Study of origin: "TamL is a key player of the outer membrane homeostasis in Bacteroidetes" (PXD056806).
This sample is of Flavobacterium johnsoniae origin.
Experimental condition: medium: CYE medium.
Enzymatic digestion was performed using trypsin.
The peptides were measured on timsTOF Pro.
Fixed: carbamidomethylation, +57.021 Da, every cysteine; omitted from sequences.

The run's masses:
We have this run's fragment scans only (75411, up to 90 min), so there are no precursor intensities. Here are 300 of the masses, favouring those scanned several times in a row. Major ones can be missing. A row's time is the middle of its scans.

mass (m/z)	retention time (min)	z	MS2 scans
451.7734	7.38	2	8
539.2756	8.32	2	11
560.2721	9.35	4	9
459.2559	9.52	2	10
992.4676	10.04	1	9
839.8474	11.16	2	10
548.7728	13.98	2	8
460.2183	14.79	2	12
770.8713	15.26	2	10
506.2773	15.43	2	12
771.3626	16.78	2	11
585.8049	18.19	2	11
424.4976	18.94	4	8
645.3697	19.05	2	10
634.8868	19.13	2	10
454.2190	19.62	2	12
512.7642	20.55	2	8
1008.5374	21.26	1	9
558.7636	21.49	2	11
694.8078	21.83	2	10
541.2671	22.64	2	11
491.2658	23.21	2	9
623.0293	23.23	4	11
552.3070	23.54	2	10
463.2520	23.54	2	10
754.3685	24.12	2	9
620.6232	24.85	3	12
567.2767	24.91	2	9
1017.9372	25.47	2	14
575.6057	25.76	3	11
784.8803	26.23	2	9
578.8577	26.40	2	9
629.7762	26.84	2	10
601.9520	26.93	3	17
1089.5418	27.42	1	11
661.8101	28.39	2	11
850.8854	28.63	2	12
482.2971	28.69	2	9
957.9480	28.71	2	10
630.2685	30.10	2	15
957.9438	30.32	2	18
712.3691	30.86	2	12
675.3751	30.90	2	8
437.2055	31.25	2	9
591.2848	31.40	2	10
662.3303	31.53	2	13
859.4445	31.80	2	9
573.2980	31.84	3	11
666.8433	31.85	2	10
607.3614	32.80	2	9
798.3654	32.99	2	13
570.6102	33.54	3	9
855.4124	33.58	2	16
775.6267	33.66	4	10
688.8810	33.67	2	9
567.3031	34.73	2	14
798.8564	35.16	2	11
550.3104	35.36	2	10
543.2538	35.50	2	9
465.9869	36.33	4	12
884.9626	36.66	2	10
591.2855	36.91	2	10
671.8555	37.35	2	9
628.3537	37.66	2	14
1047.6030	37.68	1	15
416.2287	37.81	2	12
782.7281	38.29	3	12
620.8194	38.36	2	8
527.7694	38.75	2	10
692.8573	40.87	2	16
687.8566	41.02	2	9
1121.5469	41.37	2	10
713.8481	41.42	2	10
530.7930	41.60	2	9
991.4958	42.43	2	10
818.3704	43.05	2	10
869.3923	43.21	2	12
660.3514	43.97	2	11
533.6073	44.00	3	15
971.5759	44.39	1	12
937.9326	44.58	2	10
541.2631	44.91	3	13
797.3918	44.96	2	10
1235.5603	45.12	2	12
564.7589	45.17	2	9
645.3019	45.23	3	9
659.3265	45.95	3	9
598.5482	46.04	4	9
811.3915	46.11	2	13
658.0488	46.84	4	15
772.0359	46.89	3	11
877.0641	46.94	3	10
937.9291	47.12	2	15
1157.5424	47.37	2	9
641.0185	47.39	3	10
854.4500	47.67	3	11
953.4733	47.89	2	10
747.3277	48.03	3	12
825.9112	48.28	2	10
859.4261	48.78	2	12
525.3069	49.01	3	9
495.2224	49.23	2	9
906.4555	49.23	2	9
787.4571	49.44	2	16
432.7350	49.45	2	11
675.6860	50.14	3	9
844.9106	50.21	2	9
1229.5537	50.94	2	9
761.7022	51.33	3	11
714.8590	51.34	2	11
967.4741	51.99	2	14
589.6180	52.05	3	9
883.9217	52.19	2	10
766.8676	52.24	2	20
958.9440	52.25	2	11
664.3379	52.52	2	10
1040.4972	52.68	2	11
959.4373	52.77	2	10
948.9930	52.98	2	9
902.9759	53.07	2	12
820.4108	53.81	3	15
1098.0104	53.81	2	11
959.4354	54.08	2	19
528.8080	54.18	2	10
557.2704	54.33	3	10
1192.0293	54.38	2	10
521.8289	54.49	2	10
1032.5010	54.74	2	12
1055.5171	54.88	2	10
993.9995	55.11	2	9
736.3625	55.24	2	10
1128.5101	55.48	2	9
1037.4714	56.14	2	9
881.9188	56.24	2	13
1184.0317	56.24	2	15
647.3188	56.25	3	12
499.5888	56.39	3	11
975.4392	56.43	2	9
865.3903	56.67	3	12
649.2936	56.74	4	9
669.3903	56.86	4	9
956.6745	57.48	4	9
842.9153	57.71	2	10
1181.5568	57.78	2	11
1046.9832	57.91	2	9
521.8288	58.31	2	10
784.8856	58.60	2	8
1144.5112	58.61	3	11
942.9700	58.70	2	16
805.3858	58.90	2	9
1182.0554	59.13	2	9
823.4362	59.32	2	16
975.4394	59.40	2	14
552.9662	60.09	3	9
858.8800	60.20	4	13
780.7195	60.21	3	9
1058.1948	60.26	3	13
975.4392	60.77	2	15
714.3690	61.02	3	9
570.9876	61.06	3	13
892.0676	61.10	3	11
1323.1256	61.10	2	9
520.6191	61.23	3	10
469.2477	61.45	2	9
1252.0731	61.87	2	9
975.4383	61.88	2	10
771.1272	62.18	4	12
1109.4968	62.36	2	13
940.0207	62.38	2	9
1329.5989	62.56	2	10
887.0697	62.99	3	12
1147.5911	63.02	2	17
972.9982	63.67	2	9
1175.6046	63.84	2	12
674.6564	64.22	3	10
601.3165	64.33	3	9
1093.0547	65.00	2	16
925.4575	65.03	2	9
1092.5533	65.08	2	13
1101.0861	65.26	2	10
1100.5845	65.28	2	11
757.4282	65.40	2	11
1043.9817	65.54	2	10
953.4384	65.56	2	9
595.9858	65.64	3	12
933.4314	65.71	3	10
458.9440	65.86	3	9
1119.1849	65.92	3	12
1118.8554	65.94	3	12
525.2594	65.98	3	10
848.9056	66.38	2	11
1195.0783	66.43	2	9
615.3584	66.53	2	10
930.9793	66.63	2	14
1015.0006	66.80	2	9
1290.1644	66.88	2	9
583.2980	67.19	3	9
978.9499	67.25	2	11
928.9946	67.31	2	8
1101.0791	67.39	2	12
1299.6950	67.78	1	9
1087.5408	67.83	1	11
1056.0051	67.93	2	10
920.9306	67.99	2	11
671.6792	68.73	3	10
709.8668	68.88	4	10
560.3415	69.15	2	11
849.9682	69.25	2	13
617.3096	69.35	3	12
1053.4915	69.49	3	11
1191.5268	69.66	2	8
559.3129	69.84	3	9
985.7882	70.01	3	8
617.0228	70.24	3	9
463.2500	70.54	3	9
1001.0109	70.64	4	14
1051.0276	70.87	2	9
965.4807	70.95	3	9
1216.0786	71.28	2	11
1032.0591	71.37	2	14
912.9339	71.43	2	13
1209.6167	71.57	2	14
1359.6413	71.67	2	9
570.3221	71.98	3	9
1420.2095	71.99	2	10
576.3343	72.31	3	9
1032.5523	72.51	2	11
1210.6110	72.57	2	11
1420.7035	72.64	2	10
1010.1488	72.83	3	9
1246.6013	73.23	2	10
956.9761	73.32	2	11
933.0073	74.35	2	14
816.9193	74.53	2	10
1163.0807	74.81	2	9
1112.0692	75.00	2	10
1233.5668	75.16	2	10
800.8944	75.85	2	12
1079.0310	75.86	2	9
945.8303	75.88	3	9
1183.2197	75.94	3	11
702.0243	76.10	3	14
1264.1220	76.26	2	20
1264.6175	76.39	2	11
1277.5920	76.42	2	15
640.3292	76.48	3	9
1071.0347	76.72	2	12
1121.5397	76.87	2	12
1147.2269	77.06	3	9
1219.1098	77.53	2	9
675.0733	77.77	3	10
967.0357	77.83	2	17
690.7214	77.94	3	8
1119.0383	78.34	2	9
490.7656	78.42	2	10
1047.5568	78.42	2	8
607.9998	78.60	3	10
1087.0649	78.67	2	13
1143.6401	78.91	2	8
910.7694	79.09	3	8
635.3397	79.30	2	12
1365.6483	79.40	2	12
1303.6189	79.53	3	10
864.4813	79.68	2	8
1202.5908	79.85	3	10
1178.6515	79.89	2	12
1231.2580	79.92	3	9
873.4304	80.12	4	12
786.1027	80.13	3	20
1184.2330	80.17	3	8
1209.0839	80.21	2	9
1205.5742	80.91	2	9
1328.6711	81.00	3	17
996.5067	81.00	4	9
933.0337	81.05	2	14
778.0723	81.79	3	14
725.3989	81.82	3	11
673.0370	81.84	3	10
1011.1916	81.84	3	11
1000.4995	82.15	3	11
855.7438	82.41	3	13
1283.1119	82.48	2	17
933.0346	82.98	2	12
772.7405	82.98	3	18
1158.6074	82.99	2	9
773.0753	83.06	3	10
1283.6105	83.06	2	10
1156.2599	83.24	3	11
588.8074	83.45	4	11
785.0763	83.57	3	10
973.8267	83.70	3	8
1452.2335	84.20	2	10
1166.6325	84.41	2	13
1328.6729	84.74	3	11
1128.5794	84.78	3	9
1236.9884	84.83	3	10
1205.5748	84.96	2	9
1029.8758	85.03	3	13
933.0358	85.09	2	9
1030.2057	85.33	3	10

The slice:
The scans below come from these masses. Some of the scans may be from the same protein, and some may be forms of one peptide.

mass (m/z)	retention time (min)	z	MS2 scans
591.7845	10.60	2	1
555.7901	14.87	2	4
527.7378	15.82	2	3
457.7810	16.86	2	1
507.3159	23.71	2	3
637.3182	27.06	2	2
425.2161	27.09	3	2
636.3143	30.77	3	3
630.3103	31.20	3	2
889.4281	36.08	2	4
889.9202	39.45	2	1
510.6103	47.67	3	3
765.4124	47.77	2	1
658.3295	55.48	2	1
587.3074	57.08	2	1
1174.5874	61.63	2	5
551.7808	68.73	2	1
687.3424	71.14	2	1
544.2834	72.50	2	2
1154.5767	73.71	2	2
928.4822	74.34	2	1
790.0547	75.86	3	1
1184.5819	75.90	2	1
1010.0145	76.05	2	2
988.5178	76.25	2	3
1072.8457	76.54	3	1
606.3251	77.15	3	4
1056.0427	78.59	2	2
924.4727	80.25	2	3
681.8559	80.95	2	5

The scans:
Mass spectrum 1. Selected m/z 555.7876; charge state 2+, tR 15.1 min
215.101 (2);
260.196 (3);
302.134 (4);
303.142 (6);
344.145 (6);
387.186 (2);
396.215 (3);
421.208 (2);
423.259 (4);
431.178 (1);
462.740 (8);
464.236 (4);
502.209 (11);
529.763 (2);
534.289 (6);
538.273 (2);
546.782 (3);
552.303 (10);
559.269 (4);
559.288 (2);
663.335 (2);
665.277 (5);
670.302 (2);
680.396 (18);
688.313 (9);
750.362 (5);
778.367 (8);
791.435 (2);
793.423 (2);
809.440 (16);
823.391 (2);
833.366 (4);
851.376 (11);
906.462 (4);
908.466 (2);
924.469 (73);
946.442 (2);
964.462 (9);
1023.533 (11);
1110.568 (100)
Top candidate: SVDEKEYIK - 0.99
Source protein: Metallophosphoesterase (Fjoh_4929, A5FA43)
Peak identities: 215.101 int. VD, 260.196 y2, 302.134 b3, 344.145 int. VDE, 387.186 int. EKE, 396.215 y6-H2O^2, 421.208 int. KEY, 423.259 y3, 431.178 b4, 462.740 y7^2, 502.209 int. DEKE, 534.289 y4-H2O, 546.782 parent-H2O^2, 552.303 y4, 559.269 b5, 670.302 b6-H2O, 680.396 y5, 688.313 b6, 791.435 y6-H2O, 809.440 y6, 833.366 b7-H2O, 851.376 b7, 906.462 y7-H2O, 924.469 y7, 946.442 b8-H2O, 964.462 b8, 1023.533 y8, 1110.568 parent

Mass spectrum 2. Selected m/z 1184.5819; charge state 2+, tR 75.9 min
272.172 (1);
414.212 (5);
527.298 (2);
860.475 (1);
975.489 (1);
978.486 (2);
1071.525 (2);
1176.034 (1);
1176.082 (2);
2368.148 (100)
Top candidate: NLWIYGLDDNDVFEVKGDQK - 0.60
Source protein: Metallophosphoesterase (Fjoh_4929, A5FA43), if the peptide is right
Peak identities: 414.212 b3, 527.298 b4, 860.475 b7, 975.489 b8, 1176.082 parent-NH3^2, 2368.148 parent

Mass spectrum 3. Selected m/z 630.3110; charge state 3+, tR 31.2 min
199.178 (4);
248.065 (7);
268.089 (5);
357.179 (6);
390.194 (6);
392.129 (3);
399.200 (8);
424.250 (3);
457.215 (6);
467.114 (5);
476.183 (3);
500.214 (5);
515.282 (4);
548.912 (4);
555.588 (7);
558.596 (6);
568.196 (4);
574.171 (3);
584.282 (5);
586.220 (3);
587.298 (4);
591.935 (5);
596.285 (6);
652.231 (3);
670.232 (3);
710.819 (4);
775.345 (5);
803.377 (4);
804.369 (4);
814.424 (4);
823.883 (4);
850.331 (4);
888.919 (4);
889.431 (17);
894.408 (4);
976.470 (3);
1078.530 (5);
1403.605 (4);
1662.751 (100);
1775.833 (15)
Top candidate: none found

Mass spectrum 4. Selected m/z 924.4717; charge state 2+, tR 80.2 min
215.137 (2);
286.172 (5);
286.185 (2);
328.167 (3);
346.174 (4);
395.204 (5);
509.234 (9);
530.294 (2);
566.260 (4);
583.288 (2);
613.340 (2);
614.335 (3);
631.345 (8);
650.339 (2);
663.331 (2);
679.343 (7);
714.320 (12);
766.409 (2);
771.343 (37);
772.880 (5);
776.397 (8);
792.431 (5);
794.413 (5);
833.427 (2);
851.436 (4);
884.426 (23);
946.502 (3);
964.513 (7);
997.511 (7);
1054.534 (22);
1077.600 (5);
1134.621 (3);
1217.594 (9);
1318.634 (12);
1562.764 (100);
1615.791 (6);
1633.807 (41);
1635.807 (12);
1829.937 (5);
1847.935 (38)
Top candidate: TIAPFTYGILGGFDYGR - 0.99
Source protein: Metallophosphoesterase (Fjoh_4929, A5FA43)
Peak identities: 215.137 b2, 286.172 b3, 328.167 int. PFT-H2O, 346.174 int. PFT, 395.204 y3, 530.294 b5, 566.260 int. PFTYG, 613.340 b6-H2O, 631.345 b6, 679.343 int. PFTYGI, 714.320 y6, 766.409 a7, 771.343 y7, 772.880 y14-H2O^2, 776.397 b7-H2O, 794.413 b7, 833.427 b8-H2O, 851.436 b8, 884.426 y8, 946.502 b9-H2O, 964.513 b9, 997.511 y9, 1054.534 y10, 1077.600 b10, 1134.621 b11, 1217.594 y11, 1318.634 y12, 1562.764 y14, 1615.791 y15-H2O, 1633.807 y15, 1847.935 parent

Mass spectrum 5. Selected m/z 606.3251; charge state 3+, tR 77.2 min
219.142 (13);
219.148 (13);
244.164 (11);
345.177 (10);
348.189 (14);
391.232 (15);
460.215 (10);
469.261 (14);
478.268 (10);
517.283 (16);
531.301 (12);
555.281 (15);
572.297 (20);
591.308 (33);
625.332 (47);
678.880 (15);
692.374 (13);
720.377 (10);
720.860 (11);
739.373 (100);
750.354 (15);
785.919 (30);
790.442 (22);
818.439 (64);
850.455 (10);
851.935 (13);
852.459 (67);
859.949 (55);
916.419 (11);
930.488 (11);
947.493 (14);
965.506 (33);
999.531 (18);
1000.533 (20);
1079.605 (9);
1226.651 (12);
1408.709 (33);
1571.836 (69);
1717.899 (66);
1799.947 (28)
Top candidate: VFTDKNIFLNFSFPK - 0.99
Source protein: DUF983 domain-containing protein (SAMN05444388_101178, A0A1M6RKD0)
Peak identities: 219.148 a2, 244.164 y2, 345.177 int. TDK, 348.189 b3, 391.232 y3, 478.268 y4, 591.308 b5, 625.332 y5, 739.373 y6, 785.919 y13^2, 790.442 a7, 818.439 b7, 850.455 y14-H2O^2, 852.459 y7, 947.493 b8-H2O, 965.506 b8, 999.531 y8, 1000.533 y8+i, 1226.651 y10, 1408.709 b12-H2O, 1717.899 y14

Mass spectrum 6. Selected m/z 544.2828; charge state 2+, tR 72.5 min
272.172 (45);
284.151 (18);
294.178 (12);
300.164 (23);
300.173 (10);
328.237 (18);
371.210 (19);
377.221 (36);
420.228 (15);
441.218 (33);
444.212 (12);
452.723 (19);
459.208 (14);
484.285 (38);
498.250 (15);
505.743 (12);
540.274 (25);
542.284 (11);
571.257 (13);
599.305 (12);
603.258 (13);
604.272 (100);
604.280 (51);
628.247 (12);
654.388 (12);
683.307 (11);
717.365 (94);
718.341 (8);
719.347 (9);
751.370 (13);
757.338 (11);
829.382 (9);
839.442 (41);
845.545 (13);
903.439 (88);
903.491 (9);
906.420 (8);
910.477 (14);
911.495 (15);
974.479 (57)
Top candidate: LAWIYM[Oxidation]FK - 0.99
Source protein: DUF983 domain-containing protein (SAMN05444388_101178, A0A1M6RKD0)
Peak identities: 294.178 y2, 371.210 b3, 441.218 y3, 484.285 b4, 571.257 int. IYM[Oxidation]F, 604.280 y4, 717.365 y5, 839.442 y6-CH4SO, 903.439 y6, 910.477 y7-CH4SO, 974.479 y7

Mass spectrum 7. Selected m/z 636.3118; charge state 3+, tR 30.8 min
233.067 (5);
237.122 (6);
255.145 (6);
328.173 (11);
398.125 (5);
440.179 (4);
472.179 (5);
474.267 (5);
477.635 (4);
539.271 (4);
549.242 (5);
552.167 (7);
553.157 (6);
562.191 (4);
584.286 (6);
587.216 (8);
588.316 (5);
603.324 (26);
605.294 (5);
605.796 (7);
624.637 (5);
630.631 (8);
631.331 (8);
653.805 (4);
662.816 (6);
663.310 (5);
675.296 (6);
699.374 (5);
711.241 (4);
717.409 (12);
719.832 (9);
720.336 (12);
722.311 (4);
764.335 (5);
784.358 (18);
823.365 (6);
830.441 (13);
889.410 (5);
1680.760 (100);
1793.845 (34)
Top candidate: LIGGQNN[Deamidated]DTYNIENGRK - 0.80 / LIGGQN[Deamidated]NDTYNIENGRK - 0.05
Too few site-determining ions to place the modification firmly.
Source protein: Metallophosphoesterase (Fjoh_4929, A5FA43)
Peak identities for the first candidate: 328.173 int. NGR, 539.271 y9-NH3^2, 603.324 y5, 605.294 y10^2, 605.796 y10^2+i, 630.631 parent-NH3^3, 653.805 y11-H2O^2, 662.816 y11^2, 699.374 y6-NH3, 719.832 y12^2, 720.336 y12^2+i, 830.441 y7, 1680.760 y15, 1793.845 y16

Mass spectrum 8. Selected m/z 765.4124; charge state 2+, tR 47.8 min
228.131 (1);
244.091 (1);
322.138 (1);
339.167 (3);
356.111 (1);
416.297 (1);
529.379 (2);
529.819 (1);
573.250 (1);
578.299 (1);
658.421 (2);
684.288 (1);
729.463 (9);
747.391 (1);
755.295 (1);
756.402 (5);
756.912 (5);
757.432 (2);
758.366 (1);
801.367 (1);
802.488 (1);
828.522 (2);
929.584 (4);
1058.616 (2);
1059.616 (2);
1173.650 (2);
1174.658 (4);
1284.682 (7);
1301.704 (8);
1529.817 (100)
Top candidate: EVQDETVAEIIRK - 0.99
Source protein: Metallophosphoesterase (Fjoh_4929, A5FA43)
Peak identities: 339.167 b3-H2O, 416.297 y3, 529.379 y4, 529.819 y9^2, 658.421 y5, 684.288 b6-H2O, 729.463 y6, 756.402 parent-H2O^2, 756.912 parent-NH3^2, 801.367 b7, 828.522 y7, 929.584 y8, 1058.616 y9, 1059.616 y9+i, 1173.650 y10, 1284.682 y11-NH3, 1301.704 y11, 1529.817 parent

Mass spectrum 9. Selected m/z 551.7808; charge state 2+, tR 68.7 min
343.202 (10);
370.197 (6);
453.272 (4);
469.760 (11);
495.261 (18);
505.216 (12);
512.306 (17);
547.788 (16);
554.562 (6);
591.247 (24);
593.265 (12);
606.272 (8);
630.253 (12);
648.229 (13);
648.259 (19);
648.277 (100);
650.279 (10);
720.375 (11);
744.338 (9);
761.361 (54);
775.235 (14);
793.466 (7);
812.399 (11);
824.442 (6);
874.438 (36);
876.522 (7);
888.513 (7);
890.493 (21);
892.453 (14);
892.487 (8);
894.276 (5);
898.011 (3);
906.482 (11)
Top candidate: DILIGDWDR - 0.98
Source protein: Metallophosphoesterase (Fjoh_4929, A5FA43)
Peak identities: 512.306 b5, 591.247 y4, 630.253 y5-H2O, 648.277 y5, 744.338 y6-NH3, 761.361 y6, 874.438 y7

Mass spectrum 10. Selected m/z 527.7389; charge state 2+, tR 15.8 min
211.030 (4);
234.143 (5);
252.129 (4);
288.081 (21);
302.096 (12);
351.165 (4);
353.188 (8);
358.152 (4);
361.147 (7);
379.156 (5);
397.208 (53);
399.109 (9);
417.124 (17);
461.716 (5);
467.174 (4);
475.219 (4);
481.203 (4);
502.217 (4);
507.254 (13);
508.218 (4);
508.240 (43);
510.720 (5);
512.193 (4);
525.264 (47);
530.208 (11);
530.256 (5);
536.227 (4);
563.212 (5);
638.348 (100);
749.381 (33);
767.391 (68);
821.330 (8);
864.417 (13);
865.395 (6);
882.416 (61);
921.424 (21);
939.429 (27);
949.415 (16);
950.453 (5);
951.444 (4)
Top candidate: DGDELQYSK - 0.99
Source protein: Metallophosphoesterase (Fjoh_4929, A5FA43)
Peak identities: 234.143 y2, 288.081 b3, 302.096 int. GDE, 397.208 y3, 399.109 b4-H2O, 417.124 b4, 507.254 y4-H2O, 508.240 y4-NH3, 512.193 b5-H2O, 525.264 y4, 530.208 b5, 638.348 y5, 749.381 y6-H2O, 767.391 y6, 821.330 b7, 865.395 y7-NH3, 882.416 y7, 921.424 y8-H2O, 939.429 y8

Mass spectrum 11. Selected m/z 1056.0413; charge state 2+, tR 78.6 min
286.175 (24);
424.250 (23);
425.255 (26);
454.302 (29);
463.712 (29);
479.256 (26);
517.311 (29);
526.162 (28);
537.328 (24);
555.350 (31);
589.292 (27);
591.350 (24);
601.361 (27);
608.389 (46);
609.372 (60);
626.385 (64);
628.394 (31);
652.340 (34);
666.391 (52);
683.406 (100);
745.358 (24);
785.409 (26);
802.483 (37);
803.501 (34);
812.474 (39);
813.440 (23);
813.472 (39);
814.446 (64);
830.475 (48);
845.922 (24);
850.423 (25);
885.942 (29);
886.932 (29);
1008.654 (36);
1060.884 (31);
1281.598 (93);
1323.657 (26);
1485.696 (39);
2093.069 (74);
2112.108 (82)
Top candidate: INILTAGFPCQPFSVAGYR - 0.90
Source protein: Cytosine-specific methyltransferase (Fjoh_0652, A5FM76)
Peak identities: 286.175 int. LTA, 454.302 b4, 555.350 b5, 626.385 b6, 652.340 y6, 683.406 b7, 802.483 a8, 812.474 b8-H2O, 813.472 b8-H2O+i, 830.475 b8, 885.942 y16^2, 1281.598 y11, 1485.696 y13

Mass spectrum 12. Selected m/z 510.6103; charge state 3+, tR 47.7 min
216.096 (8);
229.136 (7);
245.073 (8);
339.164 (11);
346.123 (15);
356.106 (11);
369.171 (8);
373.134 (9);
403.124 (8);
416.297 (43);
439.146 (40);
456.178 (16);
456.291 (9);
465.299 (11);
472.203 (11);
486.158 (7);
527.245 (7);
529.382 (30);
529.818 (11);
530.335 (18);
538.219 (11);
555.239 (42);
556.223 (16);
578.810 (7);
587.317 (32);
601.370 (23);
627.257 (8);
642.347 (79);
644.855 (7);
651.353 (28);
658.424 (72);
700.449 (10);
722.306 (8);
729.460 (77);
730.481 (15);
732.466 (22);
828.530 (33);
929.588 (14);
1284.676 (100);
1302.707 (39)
The same neutral mass as scan 8, at another charge and at about the same time. The peaks in common include scan 8's y3, y4, y5, y6, y7 and y9^2.
Top candidate: EVQDETVAEIIRK - 0.99
Source protein: Metallophosphoesterase (Fjoh_4929, A5FA43)
Peak identities: 339.164 b3-H2O, 346.123 int. DET, 373.134 int. QDE, 416.297 y3, 456.291 y8-H2O^2, 472.203 b4, 529.382 y4, 529.818 y9^2, 578.810 y10-NH3^2, 642.347 y11-H2O^2, 651.353 y11^2, 658.424 y5, 729.460 y6, 828.530 y7, 1284.676 y11-NH3

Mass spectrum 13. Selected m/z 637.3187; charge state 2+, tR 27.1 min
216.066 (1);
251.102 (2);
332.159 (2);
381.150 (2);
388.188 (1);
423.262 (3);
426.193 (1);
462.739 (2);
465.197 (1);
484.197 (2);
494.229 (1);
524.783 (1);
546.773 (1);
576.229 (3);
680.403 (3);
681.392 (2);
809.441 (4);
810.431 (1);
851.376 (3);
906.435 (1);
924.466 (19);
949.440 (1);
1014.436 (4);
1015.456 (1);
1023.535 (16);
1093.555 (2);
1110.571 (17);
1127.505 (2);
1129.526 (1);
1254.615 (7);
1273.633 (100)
Compared with scan 1, the neutral mass is about 163.06 Da heavier. Shared peaks include scan 1's y3, y5, y6, y7, y7^2 and y8. Moved by the same mass: scan 1's b3 to 465.197 (b4 here), b6 to 851.376 (b7 here), b7 to 1014.436 (b8 here).
Top candidate: YSVDEKEYIK - 0.99
Source protein: Metallophosphoesterase (Fjoh_4929, A5FA43)
Peak identities: 251.102 b2, 332.159 b3-H2O, 423.262 y3, 426.193 b7^2, 462.739 y7^2, 465.197 b4, 546.773 y9-H2O^2, 576.229 b5-H2O, 680.403 y5, 809.441 y6, 851.376 b7, 924.466 y7, 1014.436 b8, 1023.535 y8, 1093.555 y9-NH3, 1110.571 y9, 1273.633 parent

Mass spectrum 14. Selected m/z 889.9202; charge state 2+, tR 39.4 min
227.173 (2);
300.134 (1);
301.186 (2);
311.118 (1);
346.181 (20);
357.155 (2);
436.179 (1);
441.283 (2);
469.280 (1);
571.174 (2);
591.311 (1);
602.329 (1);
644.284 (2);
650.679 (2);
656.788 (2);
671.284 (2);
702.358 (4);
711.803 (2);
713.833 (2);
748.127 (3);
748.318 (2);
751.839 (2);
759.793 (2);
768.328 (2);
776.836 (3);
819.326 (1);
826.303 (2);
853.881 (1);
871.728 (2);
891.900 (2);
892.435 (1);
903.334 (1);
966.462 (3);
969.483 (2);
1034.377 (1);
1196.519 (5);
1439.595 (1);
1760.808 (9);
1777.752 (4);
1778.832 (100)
Top candidate: LIGGQNN[Deamidated]DTYNIENGR - 0.85
Source protein: Metallophosphoesterase (Fjoh_4929, A5FA43)
Peak identities: 227.173 b2, 346.181 y3, 441.283 a5, 469.280 b5, 702.358 y6, 748.318 y13^2, 768.328 y14-NH3^2, 776.836 y14^2, 966.462 y8, 1196.519 y10, 1778.832 parent

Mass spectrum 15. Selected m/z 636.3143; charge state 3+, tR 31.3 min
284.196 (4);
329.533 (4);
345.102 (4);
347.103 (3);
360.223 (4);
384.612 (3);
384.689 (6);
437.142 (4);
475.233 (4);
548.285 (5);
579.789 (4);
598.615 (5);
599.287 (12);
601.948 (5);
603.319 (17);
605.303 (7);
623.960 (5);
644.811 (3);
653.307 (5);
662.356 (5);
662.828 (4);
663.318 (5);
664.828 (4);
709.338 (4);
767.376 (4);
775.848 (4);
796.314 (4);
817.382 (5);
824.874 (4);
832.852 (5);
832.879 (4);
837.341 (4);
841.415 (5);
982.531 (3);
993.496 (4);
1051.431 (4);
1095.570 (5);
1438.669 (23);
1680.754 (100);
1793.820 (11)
Top candidate: LIGGQNN[Deamidated]DTYNIENGRK - 0.35 / LIGGQN[Deamidated]NDTYNIENGRK - 0.20
Too few site-determining ions to place the modification firmly.
Source protein: Metallophosphoesterase (Fjoh_4929, A5FA43), if the peptide is right
Peak identities for the first candidate: 284.196 b3, 345.102 int. NN[Deamidated]D, 598.615 y16^3, 603.319 y5, 605.303 y10^2, 993.496 y8, 1438.669 y12, 1680.754 y15, 1793.820 y16

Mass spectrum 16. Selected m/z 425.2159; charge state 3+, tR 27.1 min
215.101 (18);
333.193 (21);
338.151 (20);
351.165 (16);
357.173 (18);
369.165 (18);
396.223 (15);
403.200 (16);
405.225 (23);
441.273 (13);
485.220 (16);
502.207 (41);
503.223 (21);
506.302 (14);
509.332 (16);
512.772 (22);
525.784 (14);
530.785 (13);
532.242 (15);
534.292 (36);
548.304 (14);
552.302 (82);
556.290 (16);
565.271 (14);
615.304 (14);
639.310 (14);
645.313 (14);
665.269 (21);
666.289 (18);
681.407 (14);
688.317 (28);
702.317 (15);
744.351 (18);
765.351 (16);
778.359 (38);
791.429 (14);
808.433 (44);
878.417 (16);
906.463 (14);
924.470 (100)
Top candidate: YSVDEKEYIK - 0.90
Source protein: Metallophosphoesterase (Fjoh_4929, A5FA43)
Peak identities: 396.223 y6-H2O^2, 405.225 y6^2, 534.292 y4-H2O, 552.302 y4, 791.429 y6-H2O, 906.463 y7-H2O, 924.470 y7

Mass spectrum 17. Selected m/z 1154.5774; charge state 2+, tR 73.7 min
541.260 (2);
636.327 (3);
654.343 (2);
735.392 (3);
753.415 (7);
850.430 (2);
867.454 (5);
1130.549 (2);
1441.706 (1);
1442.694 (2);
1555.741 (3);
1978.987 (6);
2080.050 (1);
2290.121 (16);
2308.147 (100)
Top candidate: IDTPNIVNPDVFSSQNYGSLK - 0.90
Source protein: Metallophosphoesterase (Fjoh_4929, A5FA43)
Peak identities: 541.260 b5, 636.327 b6-H2O, 654.343 b6, 735.392 b7-H2O, 753.415 b7, 850.430 b8-NH3, 867.454 b8, 1130.549 y10, 1441.706 y13, 1555.741 y14, 1978.987 y18, 2080.050 y19, 2308.147 parent

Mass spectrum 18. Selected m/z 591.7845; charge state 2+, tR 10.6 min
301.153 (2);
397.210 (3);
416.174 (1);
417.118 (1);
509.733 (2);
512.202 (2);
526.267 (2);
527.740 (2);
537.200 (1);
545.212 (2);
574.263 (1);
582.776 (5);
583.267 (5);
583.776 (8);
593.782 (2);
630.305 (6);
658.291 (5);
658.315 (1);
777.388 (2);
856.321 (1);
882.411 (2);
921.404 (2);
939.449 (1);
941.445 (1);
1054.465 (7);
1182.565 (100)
Against scan 10, this peptide measures about 128.09 Da heavier. Shared peaks include that scan's y3, y7 and y8. Shifted by that mass: that scan's b3 to 416.174 (b4 here), b4 to 545.212 (b5 here), b5 to 658.315 (b6 here).
Top candidate: KDGDELQYSK - 0.99
Source protein: Metallophosphoesterase (Fjoh_4929, A5FA43)
Peak identities: 301.153 b3, 397.210 y3, 416.174 b4, 509.733 b9-H2O^2, 527.740 y9^2, 545.212 b5, 582.776 parent-H2O^2, 583.267 parent-NH3^2, 658.315 b6, 882.411 y7, 939.449 y8, 1054.465 y9, 1182.565 parent

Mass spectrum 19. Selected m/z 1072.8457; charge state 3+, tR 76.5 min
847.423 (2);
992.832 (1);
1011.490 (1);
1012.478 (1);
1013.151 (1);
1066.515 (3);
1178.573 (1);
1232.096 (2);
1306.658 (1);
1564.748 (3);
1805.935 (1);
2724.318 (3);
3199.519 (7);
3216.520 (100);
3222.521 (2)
Top candidate: ANSGYNFDWADAVLKPGMTQNNYLNVTGR - 0.60
Source protein: SusC-like TonB-dependent receptor (Fjoh_4255, A5FC08), if the peptide is right
Peak identities: 1178.573 y10, 1232.096 y22^2, 1564.748 y14, 1805.935 y16, 2724.318 y24, 3216.520 parent

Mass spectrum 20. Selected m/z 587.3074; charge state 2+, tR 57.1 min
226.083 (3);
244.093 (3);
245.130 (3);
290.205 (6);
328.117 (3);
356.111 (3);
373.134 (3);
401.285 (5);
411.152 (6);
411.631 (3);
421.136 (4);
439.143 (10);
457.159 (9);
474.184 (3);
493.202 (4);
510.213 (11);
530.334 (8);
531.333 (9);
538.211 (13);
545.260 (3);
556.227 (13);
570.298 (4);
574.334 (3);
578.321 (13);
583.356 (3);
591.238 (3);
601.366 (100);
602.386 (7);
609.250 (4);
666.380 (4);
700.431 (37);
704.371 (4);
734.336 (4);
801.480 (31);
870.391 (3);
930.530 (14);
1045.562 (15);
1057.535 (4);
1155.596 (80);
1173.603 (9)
Top candidate: QDETVAEIIR - 0.99
Source protein: Metallophosphoesterase (Fjoh_4929, A5FA43)
Peak identities: 226.083 b2-H2O, 244.093 b2, 356.111 b3-NH3, 373.134 b3, 401.285 y3, 457.159 b4-NH3, 474.184 b4, 530.334 y4, 556.227 b5-NH3, 583.356 y5-H2O, 601.366 y5, 700.431 y6, 801.480 y7, 930.530 y8, 1045.562 y9, 1173.603 parent

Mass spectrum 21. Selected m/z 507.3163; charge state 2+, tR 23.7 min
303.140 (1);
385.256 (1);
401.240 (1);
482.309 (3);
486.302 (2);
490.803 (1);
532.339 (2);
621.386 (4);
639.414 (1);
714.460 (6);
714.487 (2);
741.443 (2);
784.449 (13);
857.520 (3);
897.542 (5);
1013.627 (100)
Top candidate: VIYRPIPR - 0.90
Source protein: Metallophosphoesterase (Fjoh_4929, A5FA43)
Peak identities: 385.256 y3, 401.240 y6^2, 482.309 y4, 621.386 y5-NH3, 784.449 y6-NH3, 897.542 y7-NH3, 1013.627 parent

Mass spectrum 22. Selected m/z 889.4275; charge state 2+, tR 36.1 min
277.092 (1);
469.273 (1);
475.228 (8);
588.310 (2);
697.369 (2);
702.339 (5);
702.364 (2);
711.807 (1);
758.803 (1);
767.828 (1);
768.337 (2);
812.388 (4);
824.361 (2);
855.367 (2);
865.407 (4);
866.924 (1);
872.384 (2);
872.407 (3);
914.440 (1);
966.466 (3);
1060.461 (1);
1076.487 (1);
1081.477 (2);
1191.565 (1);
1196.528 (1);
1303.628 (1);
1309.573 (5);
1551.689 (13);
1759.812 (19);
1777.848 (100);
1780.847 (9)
Relative to scan 14, the neutral mass is about 0.99 Da lighter. Recurring here: that scan's b5, y6 and y8.
Top candidate: LIGGQNNDTYNIENGR - 0.99
Source protein: Metallophosphoesterase (Fjoh_4929, A5FA43)
Peak identities: 469.273 b5, 475.228 y4, 588.310 y5, 697.369 b7, 702.364 y6, 767.828 y14-NH3^2, 812.388 b8, 824.361 y15-NH3^2, 865.407 y7, 966.466 y8, 1076.487 b10, 1081.477 y9, 1303.628 b12, 1309.573 y11, 1551.689 y14, 1777.848 parent

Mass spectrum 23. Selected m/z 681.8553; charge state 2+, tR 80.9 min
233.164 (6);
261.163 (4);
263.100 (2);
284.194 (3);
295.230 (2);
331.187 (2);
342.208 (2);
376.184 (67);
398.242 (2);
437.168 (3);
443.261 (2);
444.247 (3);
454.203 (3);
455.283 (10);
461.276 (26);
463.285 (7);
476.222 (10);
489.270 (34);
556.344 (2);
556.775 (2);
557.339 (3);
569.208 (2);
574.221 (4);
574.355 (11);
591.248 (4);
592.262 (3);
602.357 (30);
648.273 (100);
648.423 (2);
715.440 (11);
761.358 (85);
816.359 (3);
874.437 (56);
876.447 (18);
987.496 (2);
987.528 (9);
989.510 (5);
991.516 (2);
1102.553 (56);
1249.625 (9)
Compared with scan 9, the neutral mass is about 260.15 Da heavier. The peaks in common include scan 9's y4, y5, y6 and y7.
Top candidate: LFDILIGDWDR - 0.99
Source protein: Metallophosphoesterase (Fjoh_4929, A5FA43)
Peak identities: 233.164 a2, 261.163 b2, 263.100 int. FD, 376.184 b3, 455.283 int. DILI, 461.276 a4, 476.222 y3, 489.270 b4, 574.221 y4-NH3, 591.248 y4, 602.357 b5, 648.273 y5, 715.440 b6, 761.358 y6, 874.437 y7, 987.528 y8, 1102.553 y9, 1249.625 y10

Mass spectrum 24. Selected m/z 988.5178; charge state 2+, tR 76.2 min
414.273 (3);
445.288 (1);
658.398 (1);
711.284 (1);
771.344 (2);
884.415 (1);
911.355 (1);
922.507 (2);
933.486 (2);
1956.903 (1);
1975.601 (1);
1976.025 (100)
Compared with scan 4, this peptide measures about 128.09 Da heavier. Recurring here: that scan's y7. Shifted by that mass: that scan's b3 to 414.273 (b4 here), b5 to 658.398 (b6 here), b7 to 922.507 (b8 here).
Top candidate: KTIAPFTYGILGGFDYGR - 0.90
Source protein: Metallophosphoesterase (Fjoh_4929, A5FA43)
Peak identities: 414.273 b4, 658.398 b6, 771.344 y7, 922.507 b8, 1976.025 parent

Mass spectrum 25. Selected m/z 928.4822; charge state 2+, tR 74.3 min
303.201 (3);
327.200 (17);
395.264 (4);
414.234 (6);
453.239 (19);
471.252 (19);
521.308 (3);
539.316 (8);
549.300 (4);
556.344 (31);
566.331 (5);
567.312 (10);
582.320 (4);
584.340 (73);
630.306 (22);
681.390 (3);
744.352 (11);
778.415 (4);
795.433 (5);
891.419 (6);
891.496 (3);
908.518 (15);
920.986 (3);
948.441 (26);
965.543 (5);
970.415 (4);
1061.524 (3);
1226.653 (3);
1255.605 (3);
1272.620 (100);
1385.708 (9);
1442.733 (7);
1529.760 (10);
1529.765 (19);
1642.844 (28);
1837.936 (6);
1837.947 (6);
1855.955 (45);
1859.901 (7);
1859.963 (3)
Top candidate: NVISGLPNIGFNPDDGVK - 0.99
Source protein: Metallophosphoesterase (Fjoh_4929, A5FA43)
Peak identities: 303.201 y3, 327.200 b3, 414.234 b4, 453.239 b5-H2O, 471.252 b5, 556.344 a6, 566.331 b6-H2O, 567.312 b6-NH3, 584.340 b6, 630.306 y6, 681.390 b7, 744.352 y7, 778.415 b8-NH3, 795.433 b8, 891.419 y8, 891.496 b9-NH3, 908.518 b9, 948.441 y9, 965.543 b10, 1061.524 y10, 1226.653 b12, 1255.605 y12-NH3, 1272.620 y12, 1385.708 y13, 1442.733 y14, 1529.760 y15, 1642.844 y16, 1855.955 parent

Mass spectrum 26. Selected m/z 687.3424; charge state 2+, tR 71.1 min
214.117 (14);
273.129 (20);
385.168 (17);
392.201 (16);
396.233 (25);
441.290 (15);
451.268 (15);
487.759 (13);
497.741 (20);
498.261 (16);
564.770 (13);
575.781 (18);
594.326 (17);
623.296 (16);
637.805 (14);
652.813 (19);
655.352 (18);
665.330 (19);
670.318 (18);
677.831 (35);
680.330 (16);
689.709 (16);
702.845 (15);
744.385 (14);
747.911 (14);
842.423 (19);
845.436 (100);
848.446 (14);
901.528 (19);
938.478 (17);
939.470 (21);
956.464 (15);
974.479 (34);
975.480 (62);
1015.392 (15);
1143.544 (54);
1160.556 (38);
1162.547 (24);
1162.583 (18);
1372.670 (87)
Top candidate: VNWETTFTFTK - 0.99
Source protein: SusC-like TonB-dependent receptor (Fjoh_4255, A5FC08)
Peak identities: 214.117 b2, 637.805 y10^2, 744.385 y6, 845.436 y7, 956.464 y8-H2O, 974.479 y8, 1160.556 y9

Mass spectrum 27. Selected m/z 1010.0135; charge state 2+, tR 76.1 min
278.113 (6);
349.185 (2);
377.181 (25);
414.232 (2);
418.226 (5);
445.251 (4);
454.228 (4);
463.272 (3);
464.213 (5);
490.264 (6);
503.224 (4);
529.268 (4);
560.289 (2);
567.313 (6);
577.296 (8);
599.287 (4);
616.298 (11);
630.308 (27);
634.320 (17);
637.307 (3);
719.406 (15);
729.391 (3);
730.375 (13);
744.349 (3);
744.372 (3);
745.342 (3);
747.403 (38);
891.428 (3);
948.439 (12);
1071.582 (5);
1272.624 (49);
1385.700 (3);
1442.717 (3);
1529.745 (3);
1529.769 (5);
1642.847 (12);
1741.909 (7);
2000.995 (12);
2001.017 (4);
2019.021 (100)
Relative to scan 25, the neutral mass is about 163.06 Da heavier. The peaks in common include scan 25's y7, y8, y9, y12, y13, y14, y15 and y16. Moved by the same mass: scan 25's b3 to 490.264 (b4 here), b4 to 577.296 (b5 here), b5 to 634.320 (b6 here), b6 to 747.403 (b7 here), b9 to 1071.582 (b10 here).
Top candidate: YNVISGLPNIGFNPDDGVK - 0.99
Source protein: Metallophosphoesterase (Fjoh_4929, A5FA43)
Peak identities: 278.113 b2, 349.185 a3, 377.181 b3, 414.232 int. NVIS, 418.226 y4, 490.264 b4, 577.296 b5, 630.308 y6, 634.320 b6, 719.406 a7, 729.391 b7-H2O, 730.375 b7-NH3, 744.349 y7, 747.403 b7, 891.428 y8, 948.439 y9, 1071.582 b10, 1272.624 y12, 1385.700 y13, 1442.717 y14, 1529.769 y15, 1642.847 y16, 1741.909 y17, 2019.021 parent

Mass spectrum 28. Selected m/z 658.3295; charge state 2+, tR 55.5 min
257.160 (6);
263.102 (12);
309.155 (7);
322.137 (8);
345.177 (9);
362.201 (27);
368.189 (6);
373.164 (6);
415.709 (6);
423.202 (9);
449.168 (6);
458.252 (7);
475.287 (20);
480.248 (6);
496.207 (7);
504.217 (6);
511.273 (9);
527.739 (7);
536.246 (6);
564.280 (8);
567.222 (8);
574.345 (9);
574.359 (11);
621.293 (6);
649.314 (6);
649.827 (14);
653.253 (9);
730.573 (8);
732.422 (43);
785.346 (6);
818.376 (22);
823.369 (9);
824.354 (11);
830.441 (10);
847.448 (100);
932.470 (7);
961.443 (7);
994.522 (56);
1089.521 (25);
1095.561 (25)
Top candidate: GYTFDSAVLNTK - 0.99
Source protein: Cytosine-specific methyltransferase (Fjoh_0652, A5FM76)
Peak identities: 263.102 int. FD, 322.137 b3, 345.177 y3-NH3, 362.201 y3, 415.709 y8-NH3^2, 475.287 y4, 574.359 y5, 649.314 parent-H2O^2, 653.253 b6-H2O, 732.422 y7, 823.369 b8-H2O, 847.448 y8, 994.522 y9, 1095.561 y10

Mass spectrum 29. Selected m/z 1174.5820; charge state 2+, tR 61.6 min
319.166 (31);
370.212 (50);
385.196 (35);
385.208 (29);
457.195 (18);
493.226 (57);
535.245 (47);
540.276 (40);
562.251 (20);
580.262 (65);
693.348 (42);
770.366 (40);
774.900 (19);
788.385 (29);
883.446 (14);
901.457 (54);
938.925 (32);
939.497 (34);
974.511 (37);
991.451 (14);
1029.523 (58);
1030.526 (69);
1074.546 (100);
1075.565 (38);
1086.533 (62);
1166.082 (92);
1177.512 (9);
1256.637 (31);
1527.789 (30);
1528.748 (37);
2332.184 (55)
Top candidate: NTTSALEAIQGSTPGVQISSSSGR - 0.90
Source protein: SusC-like TonB-dependent receptor (Fjoh_4255, A5FC08)
Peak identities: 319.166 y3, 385.208 int. ALEA, 457.195 b5-H2O, 493.226 y5, 562.251 y6-H2O, 580.262 y6, 693.348 y7, 770.366 b8-H2O, 788.385 b8, 883.446 b9-H2O, 901.457 b9, 1029.523 b10, 1030.526 b10+i, 1074.546 y11, 1086.533 b11, 1166.082 parent-NH3^2, 1527.789 b16

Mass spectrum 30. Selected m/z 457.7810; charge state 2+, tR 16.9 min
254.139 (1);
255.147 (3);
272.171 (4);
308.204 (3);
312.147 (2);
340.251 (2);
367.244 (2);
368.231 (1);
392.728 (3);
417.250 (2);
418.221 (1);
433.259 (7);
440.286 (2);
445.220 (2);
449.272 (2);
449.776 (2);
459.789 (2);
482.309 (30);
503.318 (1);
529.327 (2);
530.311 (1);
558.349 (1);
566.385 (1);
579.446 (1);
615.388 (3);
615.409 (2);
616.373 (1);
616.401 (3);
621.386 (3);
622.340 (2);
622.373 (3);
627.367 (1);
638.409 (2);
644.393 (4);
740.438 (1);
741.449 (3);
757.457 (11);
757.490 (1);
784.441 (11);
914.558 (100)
Top candidate: IYRPIPR - 0.99
Source protein: Metallophosphoesterase (Fjoh_4929, A5FA43)
Peak identities: 255.147 y2-NH3, 272.171 y2, 367.244 y3-H2O, 368.231 y3-NH3, 392.728 y6-NH3^2, 433.259 b3, 449.272 parent-NH3^2, 482.309 y4, 530.311 b4, 621.386 y5-NH3, 638.409 y5, 740.438 b6, 784.441 y6-NH3, 914.558 parent

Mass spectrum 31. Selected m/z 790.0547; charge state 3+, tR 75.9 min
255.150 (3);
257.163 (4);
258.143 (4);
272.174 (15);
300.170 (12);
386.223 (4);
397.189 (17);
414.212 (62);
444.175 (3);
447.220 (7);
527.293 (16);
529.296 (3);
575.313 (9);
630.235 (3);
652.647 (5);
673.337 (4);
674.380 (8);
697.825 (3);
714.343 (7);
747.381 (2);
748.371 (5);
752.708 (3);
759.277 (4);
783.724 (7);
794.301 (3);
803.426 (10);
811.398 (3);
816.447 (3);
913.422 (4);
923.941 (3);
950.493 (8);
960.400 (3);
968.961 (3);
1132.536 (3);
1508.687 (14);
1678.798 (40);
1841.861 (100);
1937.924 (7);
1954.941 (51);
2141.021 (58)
Top candidate: NLWIYGLDDNDVFEVKGDQK - 0.99
Source protein: Metallophosphoesterase (Fjoh_4929, A5FA43)
Peak identities: 257.163 y2-H2O, 258.143 y2-NH3, 272.174 int. LW-CO, 300.170 int. LW, 386.223 a3, 397.189 b3-NH3, 414.212 b3, 444.175 int. DNDV, 447.220 y4, 527.293 b4, 575.313 y5, 673.337 b5-NH3, 674.380 y6, 714.343 y18^3, 747.381 b6, 803.426 y7, 811.398 y14^2, 950.493 y8, 968.961 y17-H2O^2, 1508.687 y13, 1678.798 y15, 1841.861 y16, 1937.924 y17-NH3, 1954.941 y17, 2141.021 y18

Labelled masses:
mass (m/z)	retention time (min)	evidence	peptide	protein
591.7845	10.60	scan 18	KDGDELQYSK	Metallophosphoesterase (A5FA43)
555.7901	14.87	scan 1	SVDEKEYIK	Metallophosphoesterase (A5FA43)
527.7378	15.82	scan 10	DGDELQYSK	Metallophosphoesterase (A5FA43)
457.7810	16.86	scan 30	IYRPIPR	Metallophosphoesterase (A5FA43)
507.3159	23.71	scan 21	VIYRPIPR	Metallophosphoesterase (A5FA43)
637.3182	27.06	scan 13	YSVDEKEYIK	Metallophosphoesterase (A5FA43)
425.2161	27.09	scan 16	YSVDEKEYIK	Metallophosphoesterase (A5FA43)
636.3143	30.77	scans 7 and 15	LIGGQNN[Deamidated]DTYNIENGRK (site uncertain)	Metallophosphoesterase (A5FA43)
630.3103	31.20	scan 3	unassigned	-
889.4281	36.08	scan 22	LIGGQNNDTYNIENGR	Metallophosphoesterase (A5FA43)
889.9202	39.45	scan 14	LIGGQNN[Deamidated]DTYNIENGR	Metallophosphoesterase (A5FA43)
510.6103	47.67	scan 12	EVQDETVAEIIRK	Metallophosphoesterase (A5FA43)
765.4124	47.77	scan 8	EVQDETVAEIIRK	Metallophosphoesterase (A5FA43)
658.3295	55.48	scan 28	GYTFDSAVLNTK	Cytosine-specific methyltransferase (A5FM76)
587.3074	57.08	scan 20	QDETVAEIIR	Metallophosphoesterase (A5FA43)
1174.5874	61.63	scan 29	NTTSALEAIQGSTPGVQISSSSGR	SusC-like TonB-dependent receptor (A5FC08)
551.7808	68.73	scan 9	DILIGDWDR	Metallophosphoesterase (A5FA43)
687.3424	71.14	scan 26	VNWETTFTFTK	SusC-like TonB-dependent receptor (A5FC08)
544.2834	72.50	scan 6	LAWIYM[Oxidation]FK	DUF983 domain-containing protein (A0A1M6RKD0)
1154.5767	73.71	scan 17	IDTPNIVNPDVFSSQNYGSLK	Metallophosphoesterase (A5FA43)
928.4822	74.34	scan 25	NVISGLPNIGFNPDDGVK	Metallophosphoesterase (A5FA43)
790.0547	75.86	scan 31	NLWIYGLDDNDVFEVKGDQK	Metallophosphoesterase (A5FA43)
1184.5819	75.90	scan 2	NLWIYGLDDNDVFEVKGDQK (uncertain)	Metallophosphoesterase (A5FA43), if the peptide is right
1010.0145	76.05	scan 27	YNVISGLPNIGFNPDDGVK	Metallophosphoesterase (A5FA43)
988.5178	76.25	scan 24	KTIAPFTYGILGGFDYGR	Metallophosphoesterase (A5FA43)
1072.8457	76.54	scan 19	ANSGYNFDWADAVLKPGMTQNNYLNVTGR (uncertain)	SusC-like TonB-dependent receptor (A5FC08), if the peptide is right
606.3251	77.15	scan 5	VFTDKNIFLNFSFPK	DUF983 domain-containing protein (A0A1M6RKD0)
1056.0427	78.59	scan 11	INILTAGFPCQPFSVAGYR	Cytosine-specific methyltransferase (A5FM76)
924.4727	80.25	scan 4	TIAPFTYGILGGFDYGR	Metallophosphoesterase (A5FA43)
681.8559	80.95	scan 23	LFDILIGDWDR	Metallophosphoesterase (A5FA43)

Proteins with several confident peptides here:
- Scans 1, 4, 7, 8, 9, 10, 12, 13, 14, 16, 17, 18, 20, 21, 22, 23, 24, 25, 27, 30 and 31: 18 peptides of Metallophosphoesterase (Fjoh_4929, A5FA43). These scans cover residues 602-611, 614-624, 640-647, 732-744, 797-806, 815-834, 841-857, 896-914, 1040-1060 and 1175-1192 of its 1243 residues. Scans 2 and 15 may belong here too.
- Scans 5 and 6: 2 peptides of DUF983 domain-containing protein (SAMN05444388_101178, A0A1M6RKD0). These scans cover residues 21-35 and 109-116 of its 120 residues.
- Scans 11 and 28: 2 peptides of Cytosine-specific methyltransferase (Fjoh_0652, A5FM76). These scans cover residues 64-82 and 136-147 of its 329 residues.
- Scans 26 and 29: 2 peptides of SusC-like TonB-dependent receptor (Fjoh_4255, A5FC08). These scans cover residues 144-167 and 778-788 of its 1034 residues. Scan 19 may belong here too.